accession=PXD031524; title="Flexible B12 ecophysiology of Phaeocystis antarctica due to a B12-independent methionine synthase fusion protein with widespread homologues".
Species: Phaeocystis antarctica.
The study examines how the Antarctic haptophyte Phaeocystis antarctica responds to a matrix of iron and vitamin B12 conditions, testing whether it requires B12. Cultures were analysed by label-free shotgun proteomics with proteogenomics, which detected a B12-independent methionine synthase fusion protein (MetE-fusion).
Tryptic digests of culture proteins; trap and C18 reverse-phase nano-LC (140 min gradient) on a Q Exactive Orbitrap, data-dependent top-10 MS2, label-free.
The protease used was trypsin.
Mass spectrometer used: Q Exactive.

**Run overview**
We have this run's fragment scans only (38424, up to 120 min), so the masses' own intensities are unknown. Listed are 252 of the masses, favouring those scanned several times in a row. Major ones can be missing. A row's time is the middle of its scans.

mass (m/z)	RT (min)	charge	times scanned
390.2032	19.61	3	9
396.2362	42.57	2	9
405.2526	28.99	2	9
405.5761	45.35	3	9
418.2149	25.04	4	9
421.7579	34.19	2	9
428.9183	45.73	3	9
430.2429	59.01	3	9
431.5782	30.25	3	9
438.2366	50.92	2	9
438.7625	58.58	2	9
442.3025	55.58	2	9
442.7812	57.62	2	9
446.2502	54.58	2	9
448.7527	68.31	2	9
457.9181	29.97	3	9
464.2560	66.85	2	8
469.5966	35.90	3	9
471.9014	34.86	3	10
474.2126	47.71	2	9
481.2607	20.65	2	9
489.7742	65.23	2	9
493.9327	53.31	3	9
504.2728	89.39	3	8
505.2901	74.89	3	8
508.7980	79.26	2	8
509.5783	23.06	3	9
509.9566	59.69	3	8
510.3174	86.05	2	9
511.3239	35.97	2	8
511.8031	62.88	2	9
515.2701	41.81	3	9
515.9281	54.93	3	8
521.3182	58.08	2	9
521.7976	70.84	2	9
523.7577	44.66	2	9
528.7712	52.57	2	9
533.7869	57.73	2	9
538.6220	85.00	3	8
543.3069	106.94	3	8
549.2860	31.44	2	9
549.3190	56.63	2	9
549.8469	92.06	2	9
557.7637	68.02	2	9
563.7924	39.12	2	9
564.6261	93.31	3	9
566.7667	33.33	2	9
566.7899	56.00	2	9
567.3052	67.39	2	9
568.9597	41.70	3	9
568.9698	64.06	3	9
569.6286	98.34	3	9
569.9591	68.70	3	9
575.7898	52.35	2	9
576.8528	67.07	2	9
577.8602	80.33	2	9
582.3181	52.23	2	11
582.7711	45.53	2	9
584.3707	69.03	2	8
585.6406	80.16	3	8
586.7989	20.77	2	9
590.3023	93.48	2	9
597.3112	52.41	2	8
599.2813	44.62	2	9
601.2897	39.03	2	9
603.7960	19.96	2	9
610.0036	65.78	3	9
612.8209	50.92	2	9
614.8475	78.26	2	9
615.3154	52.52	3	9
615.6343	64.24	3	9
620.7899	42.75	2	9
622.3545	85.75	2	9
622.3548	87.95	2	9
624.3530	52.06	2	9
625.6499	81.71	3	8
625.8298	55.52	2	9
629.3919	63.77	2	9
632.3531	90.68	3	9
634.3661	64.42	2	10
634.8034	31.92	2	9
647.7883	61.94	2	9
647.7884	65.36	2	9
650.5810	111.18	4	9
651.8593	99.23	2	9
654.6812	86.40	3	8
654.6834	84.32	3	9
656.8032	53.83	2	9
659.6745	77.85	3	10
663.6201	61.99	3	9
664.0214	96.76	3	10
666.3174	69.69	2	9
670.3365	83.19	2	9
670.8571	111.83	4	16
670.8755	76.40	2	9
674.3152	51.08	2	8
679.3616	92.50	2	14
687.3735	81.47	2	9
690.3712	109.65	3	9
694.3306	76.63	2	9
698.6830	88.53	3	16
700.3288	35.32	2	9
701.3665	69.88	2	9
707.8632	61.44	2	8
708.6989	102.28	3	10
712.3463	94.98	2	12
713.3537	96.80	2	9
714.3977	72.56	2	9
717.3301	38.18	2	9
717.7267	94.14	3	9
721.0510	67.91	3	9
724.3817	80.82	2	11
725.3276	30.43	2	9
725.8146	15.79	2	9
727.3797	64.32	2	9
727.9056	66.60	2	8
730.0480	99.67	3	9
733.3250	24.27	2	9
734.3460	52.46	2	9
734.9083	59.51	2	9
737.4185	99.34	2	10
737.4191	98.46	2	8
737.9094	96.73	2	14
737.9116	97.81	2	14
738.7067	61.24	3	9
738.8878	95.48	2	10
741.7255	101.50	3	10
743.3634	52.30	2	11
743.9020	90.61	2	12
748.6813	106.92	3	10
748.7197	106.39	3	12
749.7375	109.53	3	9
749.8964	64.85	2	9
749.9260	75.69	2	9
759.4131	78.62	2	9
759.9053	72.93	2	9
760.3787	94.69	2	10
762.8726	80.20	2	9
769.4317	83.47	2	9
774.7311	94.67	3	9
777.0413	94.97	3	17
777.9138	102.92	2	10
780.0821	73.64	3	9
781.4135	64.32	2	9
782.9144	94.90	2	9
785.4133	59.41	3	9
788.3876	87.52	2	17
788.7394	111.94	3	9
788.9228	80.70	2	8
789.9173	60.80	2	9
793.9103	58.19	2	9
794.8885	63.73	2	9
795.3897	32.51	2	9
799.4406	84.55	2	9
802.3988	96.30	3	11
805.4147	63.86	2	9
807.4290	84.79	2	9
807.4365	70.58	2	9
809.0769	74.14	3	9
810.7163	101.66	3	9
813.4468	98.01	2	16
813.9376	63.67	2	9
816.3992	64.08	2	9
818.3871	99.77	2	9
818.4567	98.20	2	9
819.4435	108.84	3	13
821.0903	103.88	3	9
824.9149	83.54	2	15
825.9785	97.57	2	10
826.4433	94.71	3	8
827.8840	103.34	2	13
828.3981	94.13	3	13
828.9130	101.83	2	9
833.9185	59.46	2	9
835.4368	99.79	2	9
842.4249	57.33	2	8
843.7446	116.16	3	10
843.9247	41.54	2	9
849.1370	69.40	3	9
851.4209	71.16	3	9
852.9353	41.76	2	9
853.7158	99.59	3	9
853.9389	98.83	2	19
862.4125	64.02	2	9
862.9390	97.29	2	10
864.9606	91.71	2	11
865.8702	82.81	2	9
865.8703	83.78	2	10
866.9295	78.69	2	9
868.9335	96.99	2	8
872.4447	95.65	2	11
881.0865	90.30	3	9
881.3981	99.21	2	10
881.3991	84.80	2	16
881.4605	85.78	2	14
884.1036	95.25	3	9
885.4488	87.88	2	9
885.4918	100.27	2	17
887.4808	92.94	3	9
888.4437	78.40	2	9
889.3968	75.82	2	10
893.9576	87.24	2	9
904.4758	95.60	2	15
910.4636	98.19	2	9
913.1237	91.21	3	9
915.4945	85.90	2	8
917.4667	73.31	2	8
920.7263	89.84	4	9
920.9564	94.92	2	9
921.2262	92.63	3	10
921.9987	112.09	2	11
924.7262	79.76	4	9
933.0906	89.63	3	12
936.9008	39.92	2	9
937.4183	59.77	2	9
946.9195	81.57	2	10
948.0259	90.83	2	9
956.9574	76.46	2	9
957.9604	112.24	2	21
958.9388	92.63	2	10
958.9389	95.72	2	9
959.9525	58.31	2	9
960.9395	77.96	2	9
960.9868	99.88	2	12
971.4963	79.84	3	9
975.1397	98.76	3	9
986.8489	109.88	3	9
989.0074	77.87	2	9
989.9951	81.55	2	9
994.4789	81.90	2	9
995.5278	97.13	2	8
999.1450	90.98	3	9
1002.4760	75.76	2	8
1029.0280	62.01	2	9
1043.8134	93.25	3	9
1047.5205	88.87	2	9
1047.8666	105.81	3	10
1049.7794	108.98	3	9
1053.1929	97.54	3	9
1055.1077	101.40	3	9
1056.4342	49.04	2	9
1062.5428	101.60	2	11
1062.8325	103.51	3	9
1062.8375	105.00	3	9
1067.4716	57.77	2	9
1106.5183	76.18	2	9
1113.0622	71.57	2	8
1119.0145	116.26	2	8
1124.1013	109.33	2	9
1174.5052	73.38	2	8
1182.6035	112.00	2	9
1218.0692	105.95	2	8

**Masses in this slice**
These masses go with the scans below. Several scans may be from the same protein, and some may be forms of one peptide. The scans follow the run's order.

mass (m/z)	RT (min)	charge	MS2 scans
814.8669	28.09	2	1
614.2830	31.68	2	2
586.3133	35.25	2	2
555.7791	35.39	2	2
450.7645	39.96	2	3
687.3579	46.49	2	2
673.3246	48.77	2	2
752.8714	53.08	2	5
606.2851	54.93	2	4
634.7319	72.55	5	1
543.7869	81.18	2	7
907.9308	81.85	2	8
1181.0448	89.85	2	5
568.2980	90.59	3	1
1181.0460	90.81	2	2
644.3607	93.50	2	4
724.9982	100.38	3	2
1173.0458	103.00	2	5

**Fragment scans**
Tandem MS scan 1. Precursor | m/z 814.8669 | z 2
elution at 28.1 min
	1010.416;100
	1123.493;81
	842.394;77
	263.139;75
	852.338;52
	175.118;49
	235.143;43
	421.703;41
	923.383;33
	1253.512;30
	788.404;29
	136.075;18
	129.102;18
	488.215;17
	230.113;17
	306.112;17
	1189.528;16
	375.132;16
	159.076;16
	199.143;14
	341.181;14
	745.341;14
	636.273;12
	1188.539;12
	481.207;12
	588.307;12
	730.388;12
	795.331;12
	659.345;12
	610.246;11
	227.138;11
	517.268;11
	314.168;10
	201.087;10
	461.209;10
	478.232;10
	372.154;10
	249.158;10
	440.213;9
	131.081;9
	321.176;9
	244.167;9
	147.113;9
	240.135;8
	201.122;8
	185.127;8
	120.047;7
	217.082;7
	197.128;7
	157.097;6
Ion assignments: 147.113: y1 | 321.176: y3 | 481.207: y4 | 610.246: y5 | 795.331: y7 | 852.338: y8 | 923.383: y9 | 1010.416: y10 | 1123.493: y11 | 159.076: b2 | 306.112: b3 | 129.102: y1-H2O | 375.132: b4-H2O | 488.215: b5-H2O | 131.081: a2
Peptide call: TGM[+15.9949]SLISAGGQEC[+57.0215]SSK
How sure: 99%
Protein: Uncharacterized protein (PANT1444_LOCUS13670, A0A7S0EXA8)
Probable second peptide in the scan: SAAM[+15.9949]C[+57.0215]SQM[+15.9949]AAANLDR/2 at m/z 814.84, with 175.118: y1 | 230.113: b3 | 517.268: y4 | 588.307: y5 | 659.345: y6

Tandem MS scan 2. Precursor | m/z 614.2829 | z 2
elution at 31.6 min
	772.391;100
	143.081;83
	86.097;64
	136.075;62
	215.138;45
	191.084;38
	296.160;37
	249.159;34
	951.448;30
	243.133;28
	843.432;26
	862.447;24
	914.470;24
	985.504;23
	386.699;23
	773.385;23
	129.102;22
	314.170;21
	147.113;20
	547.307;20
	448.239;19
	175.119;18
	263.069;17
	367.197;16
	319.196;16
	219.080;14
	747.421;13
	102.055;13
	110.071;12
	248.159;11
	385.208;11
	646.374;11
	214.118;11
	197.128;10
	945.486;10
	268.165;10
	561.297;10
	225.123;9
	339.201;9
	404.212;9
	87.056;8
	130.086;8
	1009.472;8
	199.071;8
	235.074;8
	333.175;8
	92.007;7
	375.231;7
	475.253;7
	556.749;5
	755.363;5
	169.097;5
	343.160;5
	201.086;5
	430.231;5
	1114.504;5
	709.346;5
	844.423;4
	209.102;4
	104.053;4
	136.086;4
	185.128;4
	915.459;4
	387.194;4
Ion assignments: 147.113: y1 | 248.159: y2 | 319.196: y3 | 448.239: y4 | 547.307: y5 | 646.374: y6 | 747.421: y7 | 862.447: y8 | 219.080: b2 | 129.102: y1-H2O | 130.086: y1-NH3 | 430.231: y4-H2O | 945.486: y9-CH4SO | 191.084: a2 | 102.055: Imm-E | 104.053: Imm-M
Peptide call: SMM[+15.9949]DTVVEATK
How sure: 98%
Protein: Phosphoglycerate kinase (PANT1444_LOCUS7628, A0A7S0HER1)

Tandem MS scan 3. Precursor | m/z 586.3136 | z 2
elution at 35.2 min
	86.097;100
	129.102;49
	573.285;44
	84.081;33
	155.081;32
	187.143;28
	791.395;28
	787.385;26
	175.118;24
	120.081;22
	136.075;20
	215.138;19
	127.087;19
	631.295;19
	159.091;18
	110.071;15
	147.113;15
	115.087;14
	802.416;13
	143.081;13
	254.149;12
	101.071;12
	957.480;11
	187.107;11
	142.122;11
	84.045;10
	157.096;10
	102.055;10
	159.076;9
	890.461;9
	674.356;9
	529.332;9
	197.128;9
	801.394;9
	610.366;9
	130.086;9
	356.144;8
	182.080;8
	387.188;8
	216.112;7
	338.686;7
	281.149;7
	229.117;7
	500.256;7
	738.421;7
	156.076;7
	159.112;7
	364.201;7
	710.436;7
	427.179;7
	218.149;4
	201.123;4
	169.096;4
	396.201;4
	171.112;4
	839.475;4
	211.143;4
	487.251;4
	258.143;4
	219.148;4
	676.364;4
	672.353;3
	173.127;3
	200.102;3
Ion assignments: 147.113: y1 | 218.149: y2 | 573.285: y5 | 672.353: y6 | 801.394: y7 | 957.480: y9 | 215.138: b2 | 129.102: y1-H2O | 130.086: y1-NH3 | 201.123: y2-NH3 | 197.128: b2-H2O | 254.149: b3-H2O | 187.143: a2 | 258.143: internal TGV | 356.144: internal PEE | 387.188: internal TGVE | 427.179: internal PEEA | 84.045: Imm-E-H2O | 84.081: Imm-K-NH3 | 86.097: Imm-L/I | 102.055: Imm-E
Peptide call: ITGVEVPEEAK
How sure: 99%
Protein: Dynein heavy chain linker domain-containing protein (PANT1444_LOCUS14101, A0A7S0EWE2)
Probable second peptide in the scan: AAGWGVMTSHR/2 at m/z 586.78, with 143.081: b2 | 175.118: y1 | 200.102: b3 | 500.256: y4 | 631.295: y5 | 787.385: y7

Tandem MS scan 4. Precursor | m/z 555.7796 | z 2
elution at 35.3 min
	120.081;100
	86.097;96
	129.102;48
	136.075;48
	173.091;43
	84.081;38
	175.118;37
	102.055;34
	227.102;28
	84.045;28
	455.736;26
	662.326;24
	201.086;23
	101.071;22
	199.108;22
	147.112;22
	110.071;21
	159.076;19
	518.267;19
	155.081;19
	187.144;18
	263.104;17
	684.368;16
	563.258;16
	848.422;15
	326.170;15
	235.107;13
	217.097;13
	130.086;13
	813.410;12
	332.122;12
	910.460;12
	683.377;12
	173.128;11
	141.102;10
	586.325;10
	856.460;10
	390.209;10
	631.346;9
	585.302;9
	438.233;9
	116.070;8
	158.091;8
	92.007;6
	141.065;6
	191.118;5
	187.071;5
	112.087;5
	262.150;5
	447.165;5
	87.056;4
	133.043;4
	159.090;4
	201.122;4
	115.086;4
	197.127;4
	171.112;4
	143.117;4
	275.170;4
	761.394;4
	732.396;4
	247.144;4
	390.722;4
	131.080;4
Ion assignments: 147.112: y1 | 275.170: y2 | 438.233: y3 | 585.302: y4 | 684.368: y5 | 813.410: y6 | 910.460: y7 | 455.736: y7++ | 201.086: b2 | 129.102: y1-H2O | 130.086: y1-NH3 | 173.091: a2 | 326.170: internal PEV | 84.045: Imm-E-H2O | 84.081: Imm-K-NH3 | 101.071: Imm-Q | 102.055: Imm-E | 120.081: Imm-F | 136.075: Imm-Y
Peptide call: AEPEVFYQK
How sure: 90%
Protein: 14-3-3 domain-containing protein (PANT1444_LOCUS8583, A0A7S0HJF3)
Probable second peptide in the scan: KYEM[+15.9949]FSQTLQQSR/3 at m/z 554.60, with 175.118: y1 | 262.150: y2 | 390.209: y3 | 518.267: y4 | 631.346: y5 | 732.396: y6

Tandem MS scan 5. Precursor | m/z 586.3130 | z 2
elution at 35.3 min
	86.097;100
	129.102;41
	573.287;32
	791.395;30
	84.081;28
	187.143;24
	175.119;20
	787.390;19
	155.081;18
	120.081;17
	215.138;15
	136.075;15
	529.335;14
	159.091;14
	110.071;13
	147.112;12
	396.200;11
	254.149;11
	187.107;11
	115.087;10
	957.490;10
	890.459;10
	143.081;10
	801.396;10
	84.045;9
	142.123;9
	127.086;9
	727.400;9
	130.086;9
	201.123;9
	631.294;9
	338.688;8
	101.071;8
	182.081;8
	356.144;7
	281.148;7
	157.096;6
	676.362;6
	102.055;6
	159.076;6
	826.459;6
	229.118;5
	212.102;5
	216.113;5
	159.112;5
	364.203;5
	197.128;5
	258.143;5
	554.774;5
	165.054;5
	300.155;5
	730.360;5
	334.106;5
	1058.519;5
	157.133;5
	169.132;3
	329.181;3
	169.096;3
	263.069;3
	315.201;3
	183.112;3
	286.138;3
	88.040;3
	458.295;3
The same precursor as scan 3 and at about the same time. Recurring here: that scan's b2, y1, y5, y7 and y9.
Ion assignments: 147.112: y1 | 573.287: y5 | 801.396: y7 | 957.490: y9 | 215.138: b2 | 129.102: y1-H2O | 130.086: y1-NH3 | 201.123: y2-NH3 | 329.181: y3-H2O | 197.128: b2-H2O | 254.149: b3-H2O | 187.143: a2 | 258.143: internal TGV | 286.138: internal GVE | 356.144: internal PEE | 84.045: Imm-E-H2O | 84.081: Imm-K-NH3 | 86.097: Imm-L/I | 102.055: Imm-E
Peptide call: ITGVEVPEEAK
How sure: 99%
Protein: Dynein heavy chain linker domain-containing protein (PANT1444_LOCUS14101, A0A7S0EWE2)

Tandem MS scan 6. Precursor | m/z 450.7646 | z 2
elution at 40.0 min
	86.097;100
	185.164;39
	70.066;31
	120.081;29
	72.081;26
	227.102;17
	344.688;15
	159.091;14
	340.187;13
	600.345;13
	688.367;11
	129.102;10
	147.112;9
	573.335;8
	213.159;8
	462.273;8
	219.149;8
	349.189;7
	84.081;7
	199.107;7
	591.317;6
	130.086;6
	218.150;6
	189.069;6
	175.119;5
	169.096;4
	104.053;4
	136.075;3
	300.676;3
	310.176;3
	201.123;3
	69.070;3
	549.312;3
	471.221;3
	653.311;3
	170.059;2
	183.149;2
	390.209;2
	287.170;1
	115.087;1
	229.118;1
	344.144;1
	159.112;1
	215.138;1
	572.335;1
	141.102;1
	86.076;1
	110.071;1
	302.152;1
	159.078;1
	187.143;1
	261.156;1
Ion assignments: 147.112: y1 | 218.150: y2 | 349.189: y3 | 462.273: y4 | 591.317: y5 | 688.367: y6 | 344.688: y6++ | 213.159: b2 | 129.102: y1-H2O | 130.086: y1-NH3 | 201.123: y2-NH3 | 185.164: a2 | 199.107: internal PE-CO | 227.102: internal PE | 340.187: internal PEI | 70.066: Imm-P | 72.081: Imm-V | 84.081: Imm-K-NH3 | 86.097: Imm-L/I | 104.053: Imm-M
Peptide call: IVPEIMAK
How sure: 99%
Protein: Phosphoglycerate kinase (PANT1444_LOCUS7628, A0A7S0HER1)

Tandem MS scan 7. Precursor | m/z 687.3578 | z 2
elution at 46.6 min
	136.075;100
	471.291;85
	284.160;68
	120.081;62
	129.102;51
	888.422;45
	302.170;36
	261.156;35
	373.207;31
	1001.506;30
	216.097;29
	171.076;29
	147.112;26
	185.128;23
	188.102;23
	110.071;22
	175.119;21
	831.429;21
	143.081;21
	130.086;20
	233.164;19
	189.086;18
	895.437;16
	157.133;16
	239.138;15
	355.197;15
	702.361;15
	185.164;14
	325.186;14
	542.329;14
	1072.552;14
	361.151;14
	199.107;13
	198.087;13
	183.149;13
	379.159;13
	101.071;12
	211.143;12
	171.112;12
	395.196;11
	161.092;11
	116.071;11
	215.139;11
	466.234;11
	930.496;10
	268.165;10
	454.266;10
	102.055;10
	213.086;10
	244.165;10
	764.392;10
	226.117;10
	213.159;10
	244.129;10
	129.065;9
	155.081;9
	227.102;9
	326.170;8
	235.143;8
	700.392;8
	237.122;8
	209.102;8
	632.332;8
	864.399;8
Ion assignments: 147.112: y1 | 261.156: y2 | 471.291: y4 | 542.329: y5 | 702.361: y6 | 888.422: y8 | 1001.506: y9 | 1072.552: y10 | 189.086: b2 | 302.170: b3 | 373.207: b4 | 129.102: y1-H2O | 130.086: y1-NH3 | 244.129: y2-NH3 | 454.266: y4-NH3 | 171.076: b2-H2O | 284.160: b3-H2O | 355.197: b4-H2O | 161.092: a2 | 325.186: internal PLN | 102.055: Imm-E
Peptide call: STLALGEC[+57.0215]APLNK
How sure: 99%
Protein: Transketolase-like pyrimidine-binding domain-containing protein (PANT1444_LOCUS12435, A0A6T7SKE6)

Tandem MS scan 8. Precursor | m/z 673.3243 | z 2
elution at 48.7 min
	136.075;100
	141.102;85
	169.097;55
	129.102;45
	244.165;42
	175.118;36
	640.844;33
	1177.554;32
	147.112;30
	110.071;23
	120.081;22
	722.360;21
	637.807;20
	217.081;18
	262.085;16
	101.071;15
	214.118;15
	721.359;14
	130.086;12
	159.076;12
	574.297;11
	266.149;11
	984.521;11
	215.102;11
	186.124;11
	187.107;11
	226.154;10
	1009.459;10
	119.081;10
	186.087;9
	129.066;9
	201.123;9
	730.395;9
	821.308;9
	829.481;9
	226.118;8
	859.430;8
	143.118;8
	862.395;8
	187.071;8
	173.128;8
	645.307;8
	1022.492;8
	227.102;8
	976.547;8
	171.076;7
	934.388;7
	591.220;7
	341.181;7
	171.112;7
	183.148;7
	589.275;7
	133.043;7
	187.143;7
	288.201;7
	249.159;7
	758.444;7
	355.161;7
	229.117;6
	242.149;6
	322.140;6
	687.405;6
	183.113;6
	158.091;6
Ion assignments: 147.112: y1 | 244.165: y2 | 862.395: y7 | 1009.459: y8 | 1177.554: y10 | 589.275: y10++ | 637.807: y11++ | 169.097: b2 | 266.149: b3 | 129.102: y1-H2O | 130.086: y1-NH3 | 226.154: y2-H2O | 141.102: a2 | 591.220: internal PAFC[+57.0215]D | 120.081: Imm-F | 133.043: Imm-C(cam)
Peptide call: APPAFC[+57.0215]DTELPK
How sure: 99%
Protein: Methyltransferase domain-containing protein (PANT1444_LOCUS21253, A0A7S0I5W0)

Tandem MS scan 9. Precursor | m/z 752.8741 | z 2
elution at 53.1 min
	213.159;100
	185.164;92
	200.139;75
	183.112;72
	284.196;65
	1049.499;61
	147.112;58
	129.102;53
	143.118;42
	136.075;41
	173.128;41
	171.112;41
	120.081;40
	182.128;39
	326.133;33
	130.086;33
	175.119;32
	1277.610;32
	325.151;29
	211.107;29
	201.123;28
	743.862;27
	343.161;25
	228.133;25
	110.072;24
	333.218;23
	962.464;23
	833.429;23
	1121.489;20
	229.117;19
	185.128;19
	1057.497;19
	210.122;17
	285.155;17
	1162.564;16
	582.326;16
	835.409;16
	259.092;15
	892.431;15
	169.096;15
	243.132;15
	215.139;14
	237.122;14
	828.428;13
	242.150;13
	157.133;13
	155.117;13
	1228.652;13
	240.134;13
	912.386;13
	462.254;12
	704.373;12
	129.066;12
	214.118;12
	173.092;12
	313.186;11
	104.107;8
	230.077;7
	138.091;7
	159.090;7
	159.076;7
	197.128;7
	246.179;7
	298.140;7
Ion assignments: 147.112: y1 | 246.179: y2 | 333.218: y3 | 462.254: y4 | 704.373: y6 | 833.429: y7 | 962.464: y8 | 1049.499: y9 | 1162.564: y10 | 1277.610: y11 | 228.133: b2 | 343.161: b3 | 129.102: y1-H2O | 130.086: y1-NH3 | 210.122: b2-H2O | 211.107: b2-NH3 | 325.151: b3-H2O | 326.133: b3-NH3 | 912.386: b8-H2O | 200.139: a2 | 743.862: p-H2O++
Peptide call: QVDLSEEELESVK
How sure: 99%
Protein: OBG-type G domain-containing protein (PANT1444_LOCUS7482, A0A7S0HHZ6)

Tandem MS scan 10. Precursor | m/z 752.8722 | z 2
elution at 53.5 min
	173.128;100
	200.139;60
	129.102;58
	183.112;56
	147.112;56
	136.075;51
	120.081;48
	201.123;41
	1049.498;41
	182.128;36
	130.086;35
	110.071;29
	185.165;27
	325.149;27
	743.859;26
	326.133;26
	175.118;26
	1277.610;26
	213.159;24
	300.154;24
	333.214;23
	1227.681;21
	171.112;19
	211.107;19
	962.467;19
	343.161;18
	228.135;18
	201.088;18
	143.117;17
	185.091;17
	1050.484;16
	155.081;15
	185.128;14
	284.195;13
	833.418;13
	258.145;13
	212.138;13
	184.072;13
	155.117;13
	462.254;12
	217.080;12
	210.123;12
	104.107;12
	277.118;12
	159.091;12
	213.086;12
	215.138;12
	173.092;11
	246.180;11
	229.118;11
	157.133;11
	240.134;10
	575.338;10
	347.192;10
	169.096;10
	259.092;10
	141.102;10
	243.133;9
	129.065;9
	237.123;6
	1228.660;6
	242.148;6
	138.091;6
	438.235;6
The same precursor as scan 9 and at about the same time. Shared peaks include scan 9's y1, y2, y3, y4, y7, y8, y9 and y11.
Ion assignments: 147.112: y1 | 246.180: y2 | 333.214: y3 | 462.254: y4 | 575.338: y5 | 833.418: y7 | 962.467: y8 | 1049.498: y9 | 1277.610: y11 | 228.135: b2 | 343.161: b3 | 129.102: y1-H2O | 130.086: y1-NH3 | 210.123: b2-H2O | 211.107: b2-NH3 | 325.149: b3-H2O | 326.133: b3-NH3 | 438.235: b4-H2O | 200.139: a2 | 743.859: p-H2O++
Peptide call: QVDLSEEELESVK
How sure: 99%
Protein: OBG-type G domain-containing protein (PANT1444_LOCUS7482, A0A7S0HHZ6)

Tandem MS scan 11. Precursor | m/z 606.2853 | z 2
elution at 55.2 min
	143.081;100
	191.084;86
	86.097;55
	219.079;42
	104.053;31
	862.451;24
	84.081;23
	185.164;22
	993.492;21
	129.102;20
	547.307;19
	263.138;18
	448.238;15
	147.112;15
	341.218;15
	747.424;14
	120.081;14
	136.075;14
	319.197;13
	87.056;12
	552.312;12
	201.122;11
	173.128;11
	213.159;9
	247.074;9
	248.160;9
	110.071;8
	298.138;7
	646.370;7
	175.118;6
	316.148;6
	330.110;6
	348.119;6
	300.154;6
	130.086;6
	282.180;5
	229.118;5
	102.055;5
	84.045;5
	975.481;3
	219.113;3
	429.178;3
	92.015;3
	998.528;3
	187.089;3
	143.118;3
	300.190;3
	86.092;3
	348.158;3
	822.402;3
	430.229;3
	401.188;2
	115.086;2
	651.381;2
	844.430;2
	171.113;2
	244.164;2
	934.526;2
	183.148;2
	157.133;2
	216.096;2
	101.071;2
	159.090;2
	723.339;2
Relative to scan 2, the neutral mass is about 16.00 Da lighter. The peaks in common include scan 2's y1, y2, y3, y4, y5, y6, y7 and y8.
Ion assignments: 147.112: y1 | 248.160: y2 | 319.197: y3 | 448.238: y4 | 547.307: y5 | 646.370: y6 | 747.424: y7 | 862.451: y8 | 993.492: y9 | 219.079: b2 | 129.102: y1-H2O | 130.086: y1-NH3 | 430.229: y4-H2O | 975.481: y9-H2O | 191.084: a2 | 173.128: internal TV-CO | 201.122: internal TV | 229.118: internal VE | 247.074: internal MD | 282.180: internal TVV-H2O | 298.138: internal DTV-H2O | 300.154: internal VEA | 300.190: internal TVV | 316.148: internal DTV | 330.110: internal MDT-H2O | 348.119: internal MDT | 84.045: Imm-E-H2O | 84.081: Imm-K-NH3 | 102.055: Imm-E | 104.053: Imm-M
Peptide call: SMMDTVVEATK
How sure: 99%
Protein: Phosphoglycerate kinase (PANT1444_LOCUS7628, A0A7S0HER1)

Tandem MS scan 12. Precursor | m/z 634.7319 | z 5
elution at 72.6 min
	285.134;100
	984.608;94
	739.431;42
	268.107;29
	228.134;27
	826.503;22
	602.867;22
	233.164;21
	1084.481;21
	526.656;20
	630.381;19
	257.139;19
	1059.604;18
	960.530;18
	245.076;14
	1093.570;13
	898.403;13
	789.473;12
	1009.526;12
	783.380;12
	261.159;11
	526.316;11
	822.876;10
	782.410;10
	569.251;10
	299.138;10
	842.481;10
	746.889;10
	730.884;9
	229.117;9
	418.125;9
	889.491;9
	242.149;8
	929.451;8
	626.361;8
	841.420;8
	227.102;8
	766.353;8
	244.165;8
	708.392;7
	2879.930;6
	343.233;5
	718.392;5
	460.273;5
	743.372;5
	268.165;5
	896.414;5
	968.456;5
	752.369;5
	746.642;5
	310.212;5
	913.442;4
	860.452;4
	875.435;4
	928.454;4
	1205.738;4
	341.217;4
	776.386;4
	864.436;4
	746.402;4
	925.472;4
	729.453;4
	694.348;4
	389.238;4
Ion assignments: 389.238: y3 | 460.273: y4 | 630.381: y6 | 729.453: y7 | 826.503: y8 | 268.165: b3-H2O | 752.369: b7-H2O
Peptide call: SVVLM[+15.9949]SHLGRPDGTAKPEFSM[+15.9949]APVAVALEK
How sure: 60%
Other contenders: none of these (40%)
Protein: Phosphoglycerate kinase (PANT1444_LOCUS7628, A0A7S0HER1), if the peptide is right

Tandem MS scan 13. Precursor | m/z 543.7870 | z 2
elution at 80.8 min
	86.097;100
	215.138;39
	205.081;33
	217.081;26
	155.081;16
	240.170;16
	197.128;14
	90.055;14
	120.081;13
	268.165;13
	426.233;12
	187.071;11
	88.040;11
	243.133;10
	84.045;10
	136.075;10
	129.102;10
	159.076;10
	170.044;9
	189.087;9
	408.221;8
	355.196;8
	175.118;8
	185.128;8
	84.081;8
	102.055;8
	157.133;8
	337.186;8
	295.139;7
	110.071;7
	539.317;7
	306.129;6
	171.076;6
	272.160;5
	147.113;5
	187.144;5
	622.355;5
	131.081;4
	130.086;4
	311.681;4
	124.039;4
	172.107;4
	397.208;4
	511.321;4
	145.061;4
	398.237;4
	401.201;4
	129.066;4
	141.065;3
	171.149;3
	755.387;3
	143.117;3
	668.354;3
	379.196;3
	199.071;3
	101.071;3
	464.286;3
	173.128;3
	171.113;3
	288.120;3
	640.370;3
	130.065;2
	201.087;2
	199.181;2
Ion assignments: 90.055: y1 | 205.081: y2 | 306.129: y3 | 243.133: b2 | 397.208: b4 | 668.354: b7 | 187.071: y2-H2O | 288.120: y3-H2O | 401.201: y4-H2O | 379.196: b4-H2O | 102.055: a1 | 215.138: a2 | 640.370: a7 | 131.081: internal SA-CO | 141.065: internal SA-H2O | 143.117: internal GI-CO | 155.081: internal PG | 157.133: internal AL-CO | 159.076: internal SA | 171.113: internal GI | 185.128: internal AL | 189.087: internal TD-CO | 199.071: internal TD-H2O | 217.081: internal TD | 268.165: internal LPG | 272.160: internal ISA | 355.196: internal PGIS | 426.233: internal PGISA | 539.317: internal PGISAL | 84.045: Imm-E-H2O | 86.097: Imm-L/I | 88.040: Imm-D
Peptide call: ELPGISALTDA
How sure: 99%
Protein: Phosphoglycerate kinase (PANT1444_LOCUS7628, A0A7S0HER1)

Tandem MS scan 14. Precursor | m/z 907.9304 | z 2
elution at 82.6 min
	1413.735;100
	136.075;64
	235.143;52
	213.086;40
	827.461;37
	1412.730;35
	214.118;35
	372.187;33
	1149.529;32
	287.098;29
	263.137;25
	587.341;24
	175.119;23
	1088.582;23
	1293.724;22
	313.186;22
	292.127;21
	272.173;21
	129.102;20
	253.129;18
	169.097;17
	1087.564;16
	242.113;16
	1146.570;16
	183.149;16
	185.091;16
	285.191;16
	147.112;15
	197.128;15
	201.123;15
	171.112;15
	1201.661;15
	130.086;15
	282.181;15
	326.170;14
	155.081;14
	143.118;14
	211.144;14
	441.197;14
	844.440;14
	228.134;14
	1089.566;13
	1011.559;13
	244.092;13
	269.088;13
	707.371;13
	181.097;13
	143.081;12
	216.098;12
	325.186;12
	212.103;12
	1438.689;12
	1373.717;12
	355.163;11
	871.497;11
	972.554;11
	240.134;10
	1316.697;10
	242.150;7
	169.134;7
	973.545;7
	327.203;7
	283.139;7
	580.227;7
Ion assignments: 147.112: y1 | 827.461: y7 | 1089.566: y9 | 1146.570: y10 | 263.137: b2 | 129.102: y1-H2O | 130.086: y1-NH3 | 372.187: y3-H2O | 235.143: a2 | 228.134: internal VAG | 244.092: internal AGD | 325.186: internal PLN | 326.170: internal DPL | 136.075: Imm-Y
Peptide call: YVAGDYGFDPLNLQDK
How sure: 90%
Protein: Uncharacterized protein (PANT1444_LOCUS20830, A0A7S0NFV5)

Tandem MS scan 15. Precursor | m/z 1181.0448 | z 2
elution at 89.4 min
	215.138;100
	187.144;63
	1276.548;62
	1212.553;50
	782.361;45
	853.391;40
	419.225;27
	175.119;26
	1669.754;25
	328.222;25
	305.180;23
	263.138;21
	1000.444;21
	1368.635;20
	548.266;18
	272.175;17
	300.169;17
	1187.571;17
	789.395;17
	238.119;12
Ion assignments: 305.180: y3 | 419.225: y4 | 548.266: y5 | 782.361: y7 | 853.391: y8 | 1000.444: y9 | 1276.548: y11 | 215.138: b2 | 328.222: b3 | 1212.553: y11-CH4SO | 1368.635: y13-CH4SO | 1669.754: y16-CH4SO | 187.144: a2 | 272.175: internal IW-CO | 300.169: internal IW
Peptide call: TIIWNGPM[+15.9949]GVFEM[+15.9949]ASFENGTK
How sure: 90%
Protein: Phosphoglycerate kinase (PANT1444_LOCUS7628, A0A7S0HER1)

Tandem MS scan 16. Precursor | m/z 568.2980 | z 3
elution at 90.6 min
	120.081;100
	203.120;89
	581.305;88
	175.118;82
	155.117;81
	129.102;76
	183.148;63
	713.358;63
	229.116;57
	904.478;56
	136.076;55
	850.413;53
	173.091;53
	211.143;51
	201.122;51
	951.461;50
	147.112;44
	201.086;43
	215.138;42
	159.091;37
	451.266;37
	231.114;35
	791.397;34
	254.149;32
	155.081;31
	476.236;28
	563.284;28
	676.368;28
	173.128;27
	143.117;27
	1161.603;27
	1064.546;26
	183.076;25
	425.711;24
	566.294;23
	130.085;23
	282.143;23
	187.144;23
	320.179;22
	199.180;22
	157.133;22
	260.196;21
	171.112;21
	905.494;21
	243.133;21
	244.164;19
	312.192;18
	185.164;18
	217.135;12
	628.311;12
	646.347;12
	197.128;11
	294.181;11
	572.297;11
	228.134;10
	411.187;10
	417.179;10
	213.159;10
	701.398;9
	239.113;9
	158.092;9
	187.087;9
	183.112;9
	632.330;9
Ion assignments: nothing assigned
Peptide call: none found

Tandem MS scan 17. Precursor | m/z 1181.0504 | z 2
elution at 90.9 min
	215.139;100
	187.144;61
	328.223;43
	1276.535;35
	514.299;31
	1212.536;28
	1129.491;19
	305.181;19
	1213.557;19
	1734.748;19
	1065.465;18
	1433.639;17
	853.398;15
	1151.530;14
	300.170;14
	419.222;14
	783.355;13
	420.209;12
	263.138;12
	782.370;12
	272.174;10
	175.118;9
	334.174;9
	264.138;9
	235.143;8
Same precursor as scan 15, but 2 min later. The peaks in common include scan 15's b2, b3, y3, y4, y7, y8 and y11.
Ion assignments: 305.181: y3 | 419.222: y4 | 782.370: y7 | 853.398: y8 | 1129.491: y10 | 1276.535: y11 | 215.139: b2 | 328.223: b3 | 514.299: b4 | 1065.465: y19-NH3++ | 187.144: a2 | 272.174: internal IW-CO | 300.170: internal IW
Peptide call: TIIWNGPM[+15.9949]GVFEM[+15.9949]ASFENGTK
How sure: 90%
Protein: Phosphoglycerate kinase (PANT1444_LOCUS7628, A0A7S0HER1)

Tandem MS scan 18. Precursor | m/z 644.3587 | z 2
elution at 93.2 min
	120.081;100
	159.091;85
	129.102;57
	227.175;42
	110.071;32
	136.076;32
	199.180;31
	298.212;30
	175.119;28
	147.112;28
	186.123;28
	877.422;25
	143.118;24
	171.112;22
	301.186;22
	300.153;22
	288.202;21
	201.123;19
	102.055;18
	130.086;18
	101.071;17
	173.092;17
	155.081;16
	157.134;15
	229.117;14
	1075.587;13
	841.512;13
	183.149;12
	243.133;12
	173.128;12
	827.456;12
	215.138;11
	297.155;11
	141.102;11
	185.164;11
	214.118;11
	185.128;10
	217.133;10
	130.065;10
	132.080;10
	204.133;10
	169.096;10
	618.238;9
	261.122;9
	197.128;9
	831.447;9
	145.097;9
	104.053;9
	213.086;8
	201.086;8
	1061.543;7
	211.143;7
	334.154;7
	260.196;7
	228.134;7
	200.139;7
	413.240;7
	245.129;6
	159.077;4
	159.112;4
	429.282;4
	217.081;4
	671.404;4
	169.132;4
Ion assignments: 147.112: y1 | 204.133: y2 | 301.186: y3 | 429.282: y4 | 671.404: y6 | 841.512: y8 | 261.122: b2 | 129.102: y1-H2O | 130.086: y1-NH3 | 186.123: y2-H2O | 300.153: internal GLE | 413.240: internal GLEI | 102.055: Imm-E | 120.081: Imm-F | 159.091: Imm-W
Peptide call: [+42.0106]-AFWGLEIKPGK
How sure: 99%
Protein: Nucleoplasmin-like domain-containing protein (PANT1444_LOCUS16819, A0A7S0F4A1)

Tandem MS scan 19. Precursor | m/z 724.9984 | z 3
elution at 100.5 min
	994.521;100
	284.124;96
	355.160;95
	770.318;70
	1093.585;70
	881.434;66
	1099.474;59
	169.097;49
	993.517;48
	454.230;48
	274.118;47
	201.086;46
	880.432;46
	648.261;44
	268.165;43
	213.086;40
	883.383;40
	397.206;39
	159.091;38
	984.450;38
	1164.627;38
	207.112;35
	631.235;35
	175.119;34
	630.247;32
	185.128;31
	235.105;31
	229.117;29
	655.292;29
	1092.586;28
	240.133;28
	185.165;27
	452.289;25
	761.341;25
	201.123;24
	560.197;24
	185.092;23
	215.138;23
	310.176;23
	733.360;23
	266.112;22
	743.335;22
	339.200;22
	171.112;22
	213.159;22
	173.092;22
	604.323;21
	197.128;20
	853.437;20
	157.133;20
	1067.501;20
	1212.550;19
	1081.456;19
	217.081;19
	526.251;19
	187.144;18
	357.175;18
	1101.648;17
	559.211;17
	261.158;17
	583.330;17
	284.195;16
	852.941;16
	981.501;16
Ion assignments: 310.176: y2 | 397.206: y3 | 526.251: y4 | 655.292: y5 | 770.318: y6 | 984.450: y8 | 1099.474: y9 | 1212.550: y10 | 648.261: b6 | 761.341: b7 | 1081.456: y9-H2O | 559.211: b5-H2O | 560.197: b5-NH3 | 630.247: b6-H2O | 631.235: b6-NH3 | 743.335: b7-H2O
Peptide call: QAFDDAIAELDTLDEESYK
How sure: 99%
Protein: 14-3-3 domain-containing protein (PANT1444_LOCUS8583, A0A7S0HJF3)
Probable second peptide in the scan: DPAAVLFEINMAR/2 at m/z 723.87, with 175.119: y1 | 213.086: b2 | 284.124: b3 | 355.160: b4 | 454.230: b5 | 604.323: y5 | 733.360: y6 | 880.432: y7 | 993.517: y8 | 1092.586: y9

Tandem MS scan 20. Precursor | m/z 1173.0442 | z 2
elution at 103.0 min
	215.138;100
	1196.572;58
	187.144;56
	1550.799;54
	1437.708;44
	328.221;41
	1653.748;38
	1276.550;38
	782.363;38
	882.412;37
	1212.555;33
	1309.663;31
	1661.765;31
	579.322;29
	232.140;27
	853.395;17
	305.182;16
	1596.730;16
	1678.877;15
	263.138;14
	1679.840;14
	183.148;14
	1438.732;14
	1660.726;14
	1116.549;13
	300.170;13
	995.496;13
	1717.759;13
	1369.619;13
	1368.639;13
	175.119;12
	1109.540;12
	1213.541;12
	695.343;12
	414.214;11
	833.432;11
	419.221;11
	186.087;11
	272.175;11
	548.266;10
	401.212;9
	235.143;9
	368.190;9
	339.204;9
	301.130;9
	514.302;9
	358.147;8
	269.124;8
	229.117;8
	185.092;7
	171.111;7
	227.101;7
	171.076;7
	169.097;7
Relative to scan 15, this peptide measures about 16.00 Da lighter. The peaks in common include that scan's b2, b3, y3, y4, y5, y7, y8 and y11.
Ion assignments: 305.182: y3 | 419.221: y4 | 548.266: y5 | 695.343: y6 | 782.363: y7 | 853.395: y8 | 1276.550: y11 | 1660.726: y15 | 1717.759: y16 | 215.138: b2 | 328.221: b3 | 514.302: b4 | 401.212: y4-H2O | 1212.555: y11-CH4SO | 1368.639: y13-CH4SO | 1596.730: y15-CH4SO | 1653.748: y16-CH4SO | 187.144: a2 | 269.124: internal NGP | 358.147: internal WNG | 414.214: internal IWN
Peptide call: TIIWNGPMGVFEM[+15.9949]ASFENGTK
How sure: 98%
Protein: Phosphoglycerate kinase (PANT1444_LOCUS7628, A0A7S0HER1)

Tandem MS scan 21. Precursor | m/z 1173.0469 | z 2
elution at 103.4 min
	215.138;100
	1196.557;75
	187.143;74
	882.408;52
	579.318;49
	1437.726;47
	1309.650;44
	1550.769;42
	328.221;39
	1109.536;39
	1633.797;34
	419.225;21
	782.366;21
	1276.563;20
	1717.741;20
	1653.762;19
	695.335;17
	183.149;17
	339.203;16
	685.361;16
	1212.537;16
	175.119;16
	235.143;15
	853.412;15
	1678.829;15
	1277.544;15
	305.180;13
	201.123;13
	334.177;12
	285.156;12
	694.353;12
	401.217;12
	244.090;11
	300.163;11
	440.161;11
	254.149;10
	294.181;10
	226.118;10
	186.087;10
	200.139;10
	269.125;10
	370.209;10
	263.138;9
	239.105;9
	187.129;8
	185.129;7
The same precursor as scan 20 and at about the same time. Recurring here: that scan's b3, y3, y4, y6, y7, y8, y11 and y16.
Ion assignments: 305.180: y3 | 419.225: y4 | 695.335: y6 | 782.366: y7 | 853.412: y8 | 1276.563: y11 | 1717.741: y16 | 215.138: b2 | 328.221: b3 | 685.361: b6 | 401.217: y4-H2O | 1653.762: y16-CH4SO | 187.143: a2 | 269.125: internal NGP
Peptide call: TIIWNGPMGVFEM[+15.9949]ASFENGTK
How sure: 95%
Protein: Phosphoglycerate kinase (PANT1444_LOCUS7628, A0A7S0HER1)

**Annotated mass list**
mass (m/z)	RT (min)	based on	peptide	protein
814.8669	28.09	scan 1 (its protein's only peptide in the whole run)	TGM[+15.9949]SLISAGGQEC[+57.0215]SSK	Uncharacterized protein (A0A7S0EXA8) (rests on one peptide)
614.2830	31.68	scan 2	SMM[+15.9949]DTVVEATK	Phosphoglycerate kinase (A0A7S0HER1)
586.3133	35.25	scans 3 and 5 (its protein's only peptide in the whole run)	ITGVEVPEEAK	Dynein heavy chain linker domain-containing protein (A0A7S0EWE2) (rests on one peptide)
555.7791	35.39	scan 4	AEPEVFYQK	14-3-3 domain-containing protein (A0A7S0HJF3)
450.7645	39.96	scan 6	IVPEIMAK	Phosphoglycerate kinase (A0A7S0HER1)
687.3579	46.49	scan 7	STLALGEC[+57.0215]APLNK	Transketolase-like pyrimidine-binding domain-containing protein (A0A6T7SKE6)
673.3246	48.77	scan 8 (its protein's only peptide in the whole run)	APPAFC[+57.0215]DTELPK	Methyltransferase domain-containing protein (A0A7S0I5W0) (rests on one peptide)
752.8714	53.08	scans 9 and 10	QVDLSEEELESVK	OBG-type G domain-containing protein (A0A7S0HHZ6)
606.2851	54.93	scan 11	SMMDTVVEATK	Phosphoglycerate kinase (A0A7S0HER1)
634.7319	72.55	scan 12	SVVLM[+15.9949]SHLGRPDGTAKPEFSM[+15.9949]APVAVALEK (uncertain)	Phosphoglycerate kinase (A0A7S0HER1), if the peptide is right
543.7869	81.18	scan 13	ELPGISALTDA	Phosphoglycerate kinase (A0A7S0HER1)
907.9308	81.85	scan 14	YVAGDYGFDPLNLQDK	Uncharacterized protein (A0A7S0NFV5)
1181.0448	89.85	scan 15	TIIWNGPM[+15.9949]GVFEM[+15.9949]ASFENGTK	Phosphoglycerate kinase (A0A7S0HER1)
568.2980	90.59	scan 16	unknown	-
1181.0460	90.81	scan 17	TIIWNGPM[+15.9949]GVFEM[+15.9949]ASFENGTK	Phosphoglycerate kinase (A0A7S0HER1)
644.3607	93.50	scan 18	[+42.0106]-AFWGLEIKPGK	Nucleoplasmin-like domain-containing protein (A0A7S0F4A1)
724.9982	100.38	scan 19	QAFDDAIAELDTLDEESYK	14-3-3 domain-containing protein (A0A7S0HJF3)
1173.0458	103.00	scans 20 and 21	TIIWNGPMGVFEM[+15.9949]ASFENGTK	Phosphoglycerate kinase (A0A7S0HER1)

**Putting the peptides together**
- Scans 2, 6, 11, 13, 15, 17, 20 and 21: 4 peptides of Phosphoglycerate kinase (PANT1444_LOCUS7628, A0A7S0HER1). These scans cover residues 278-285, 346-377 and 420-430 of its 430 residues. Scan 12 may belong here too.
- Scans 4 and 19: 2 peptides of 14-3-3 domain-containing protein (PANT1444_LOCUS8583, A0A7S0HJF3). These scans cover residues 113-121 and 194-212 of its 234 residues.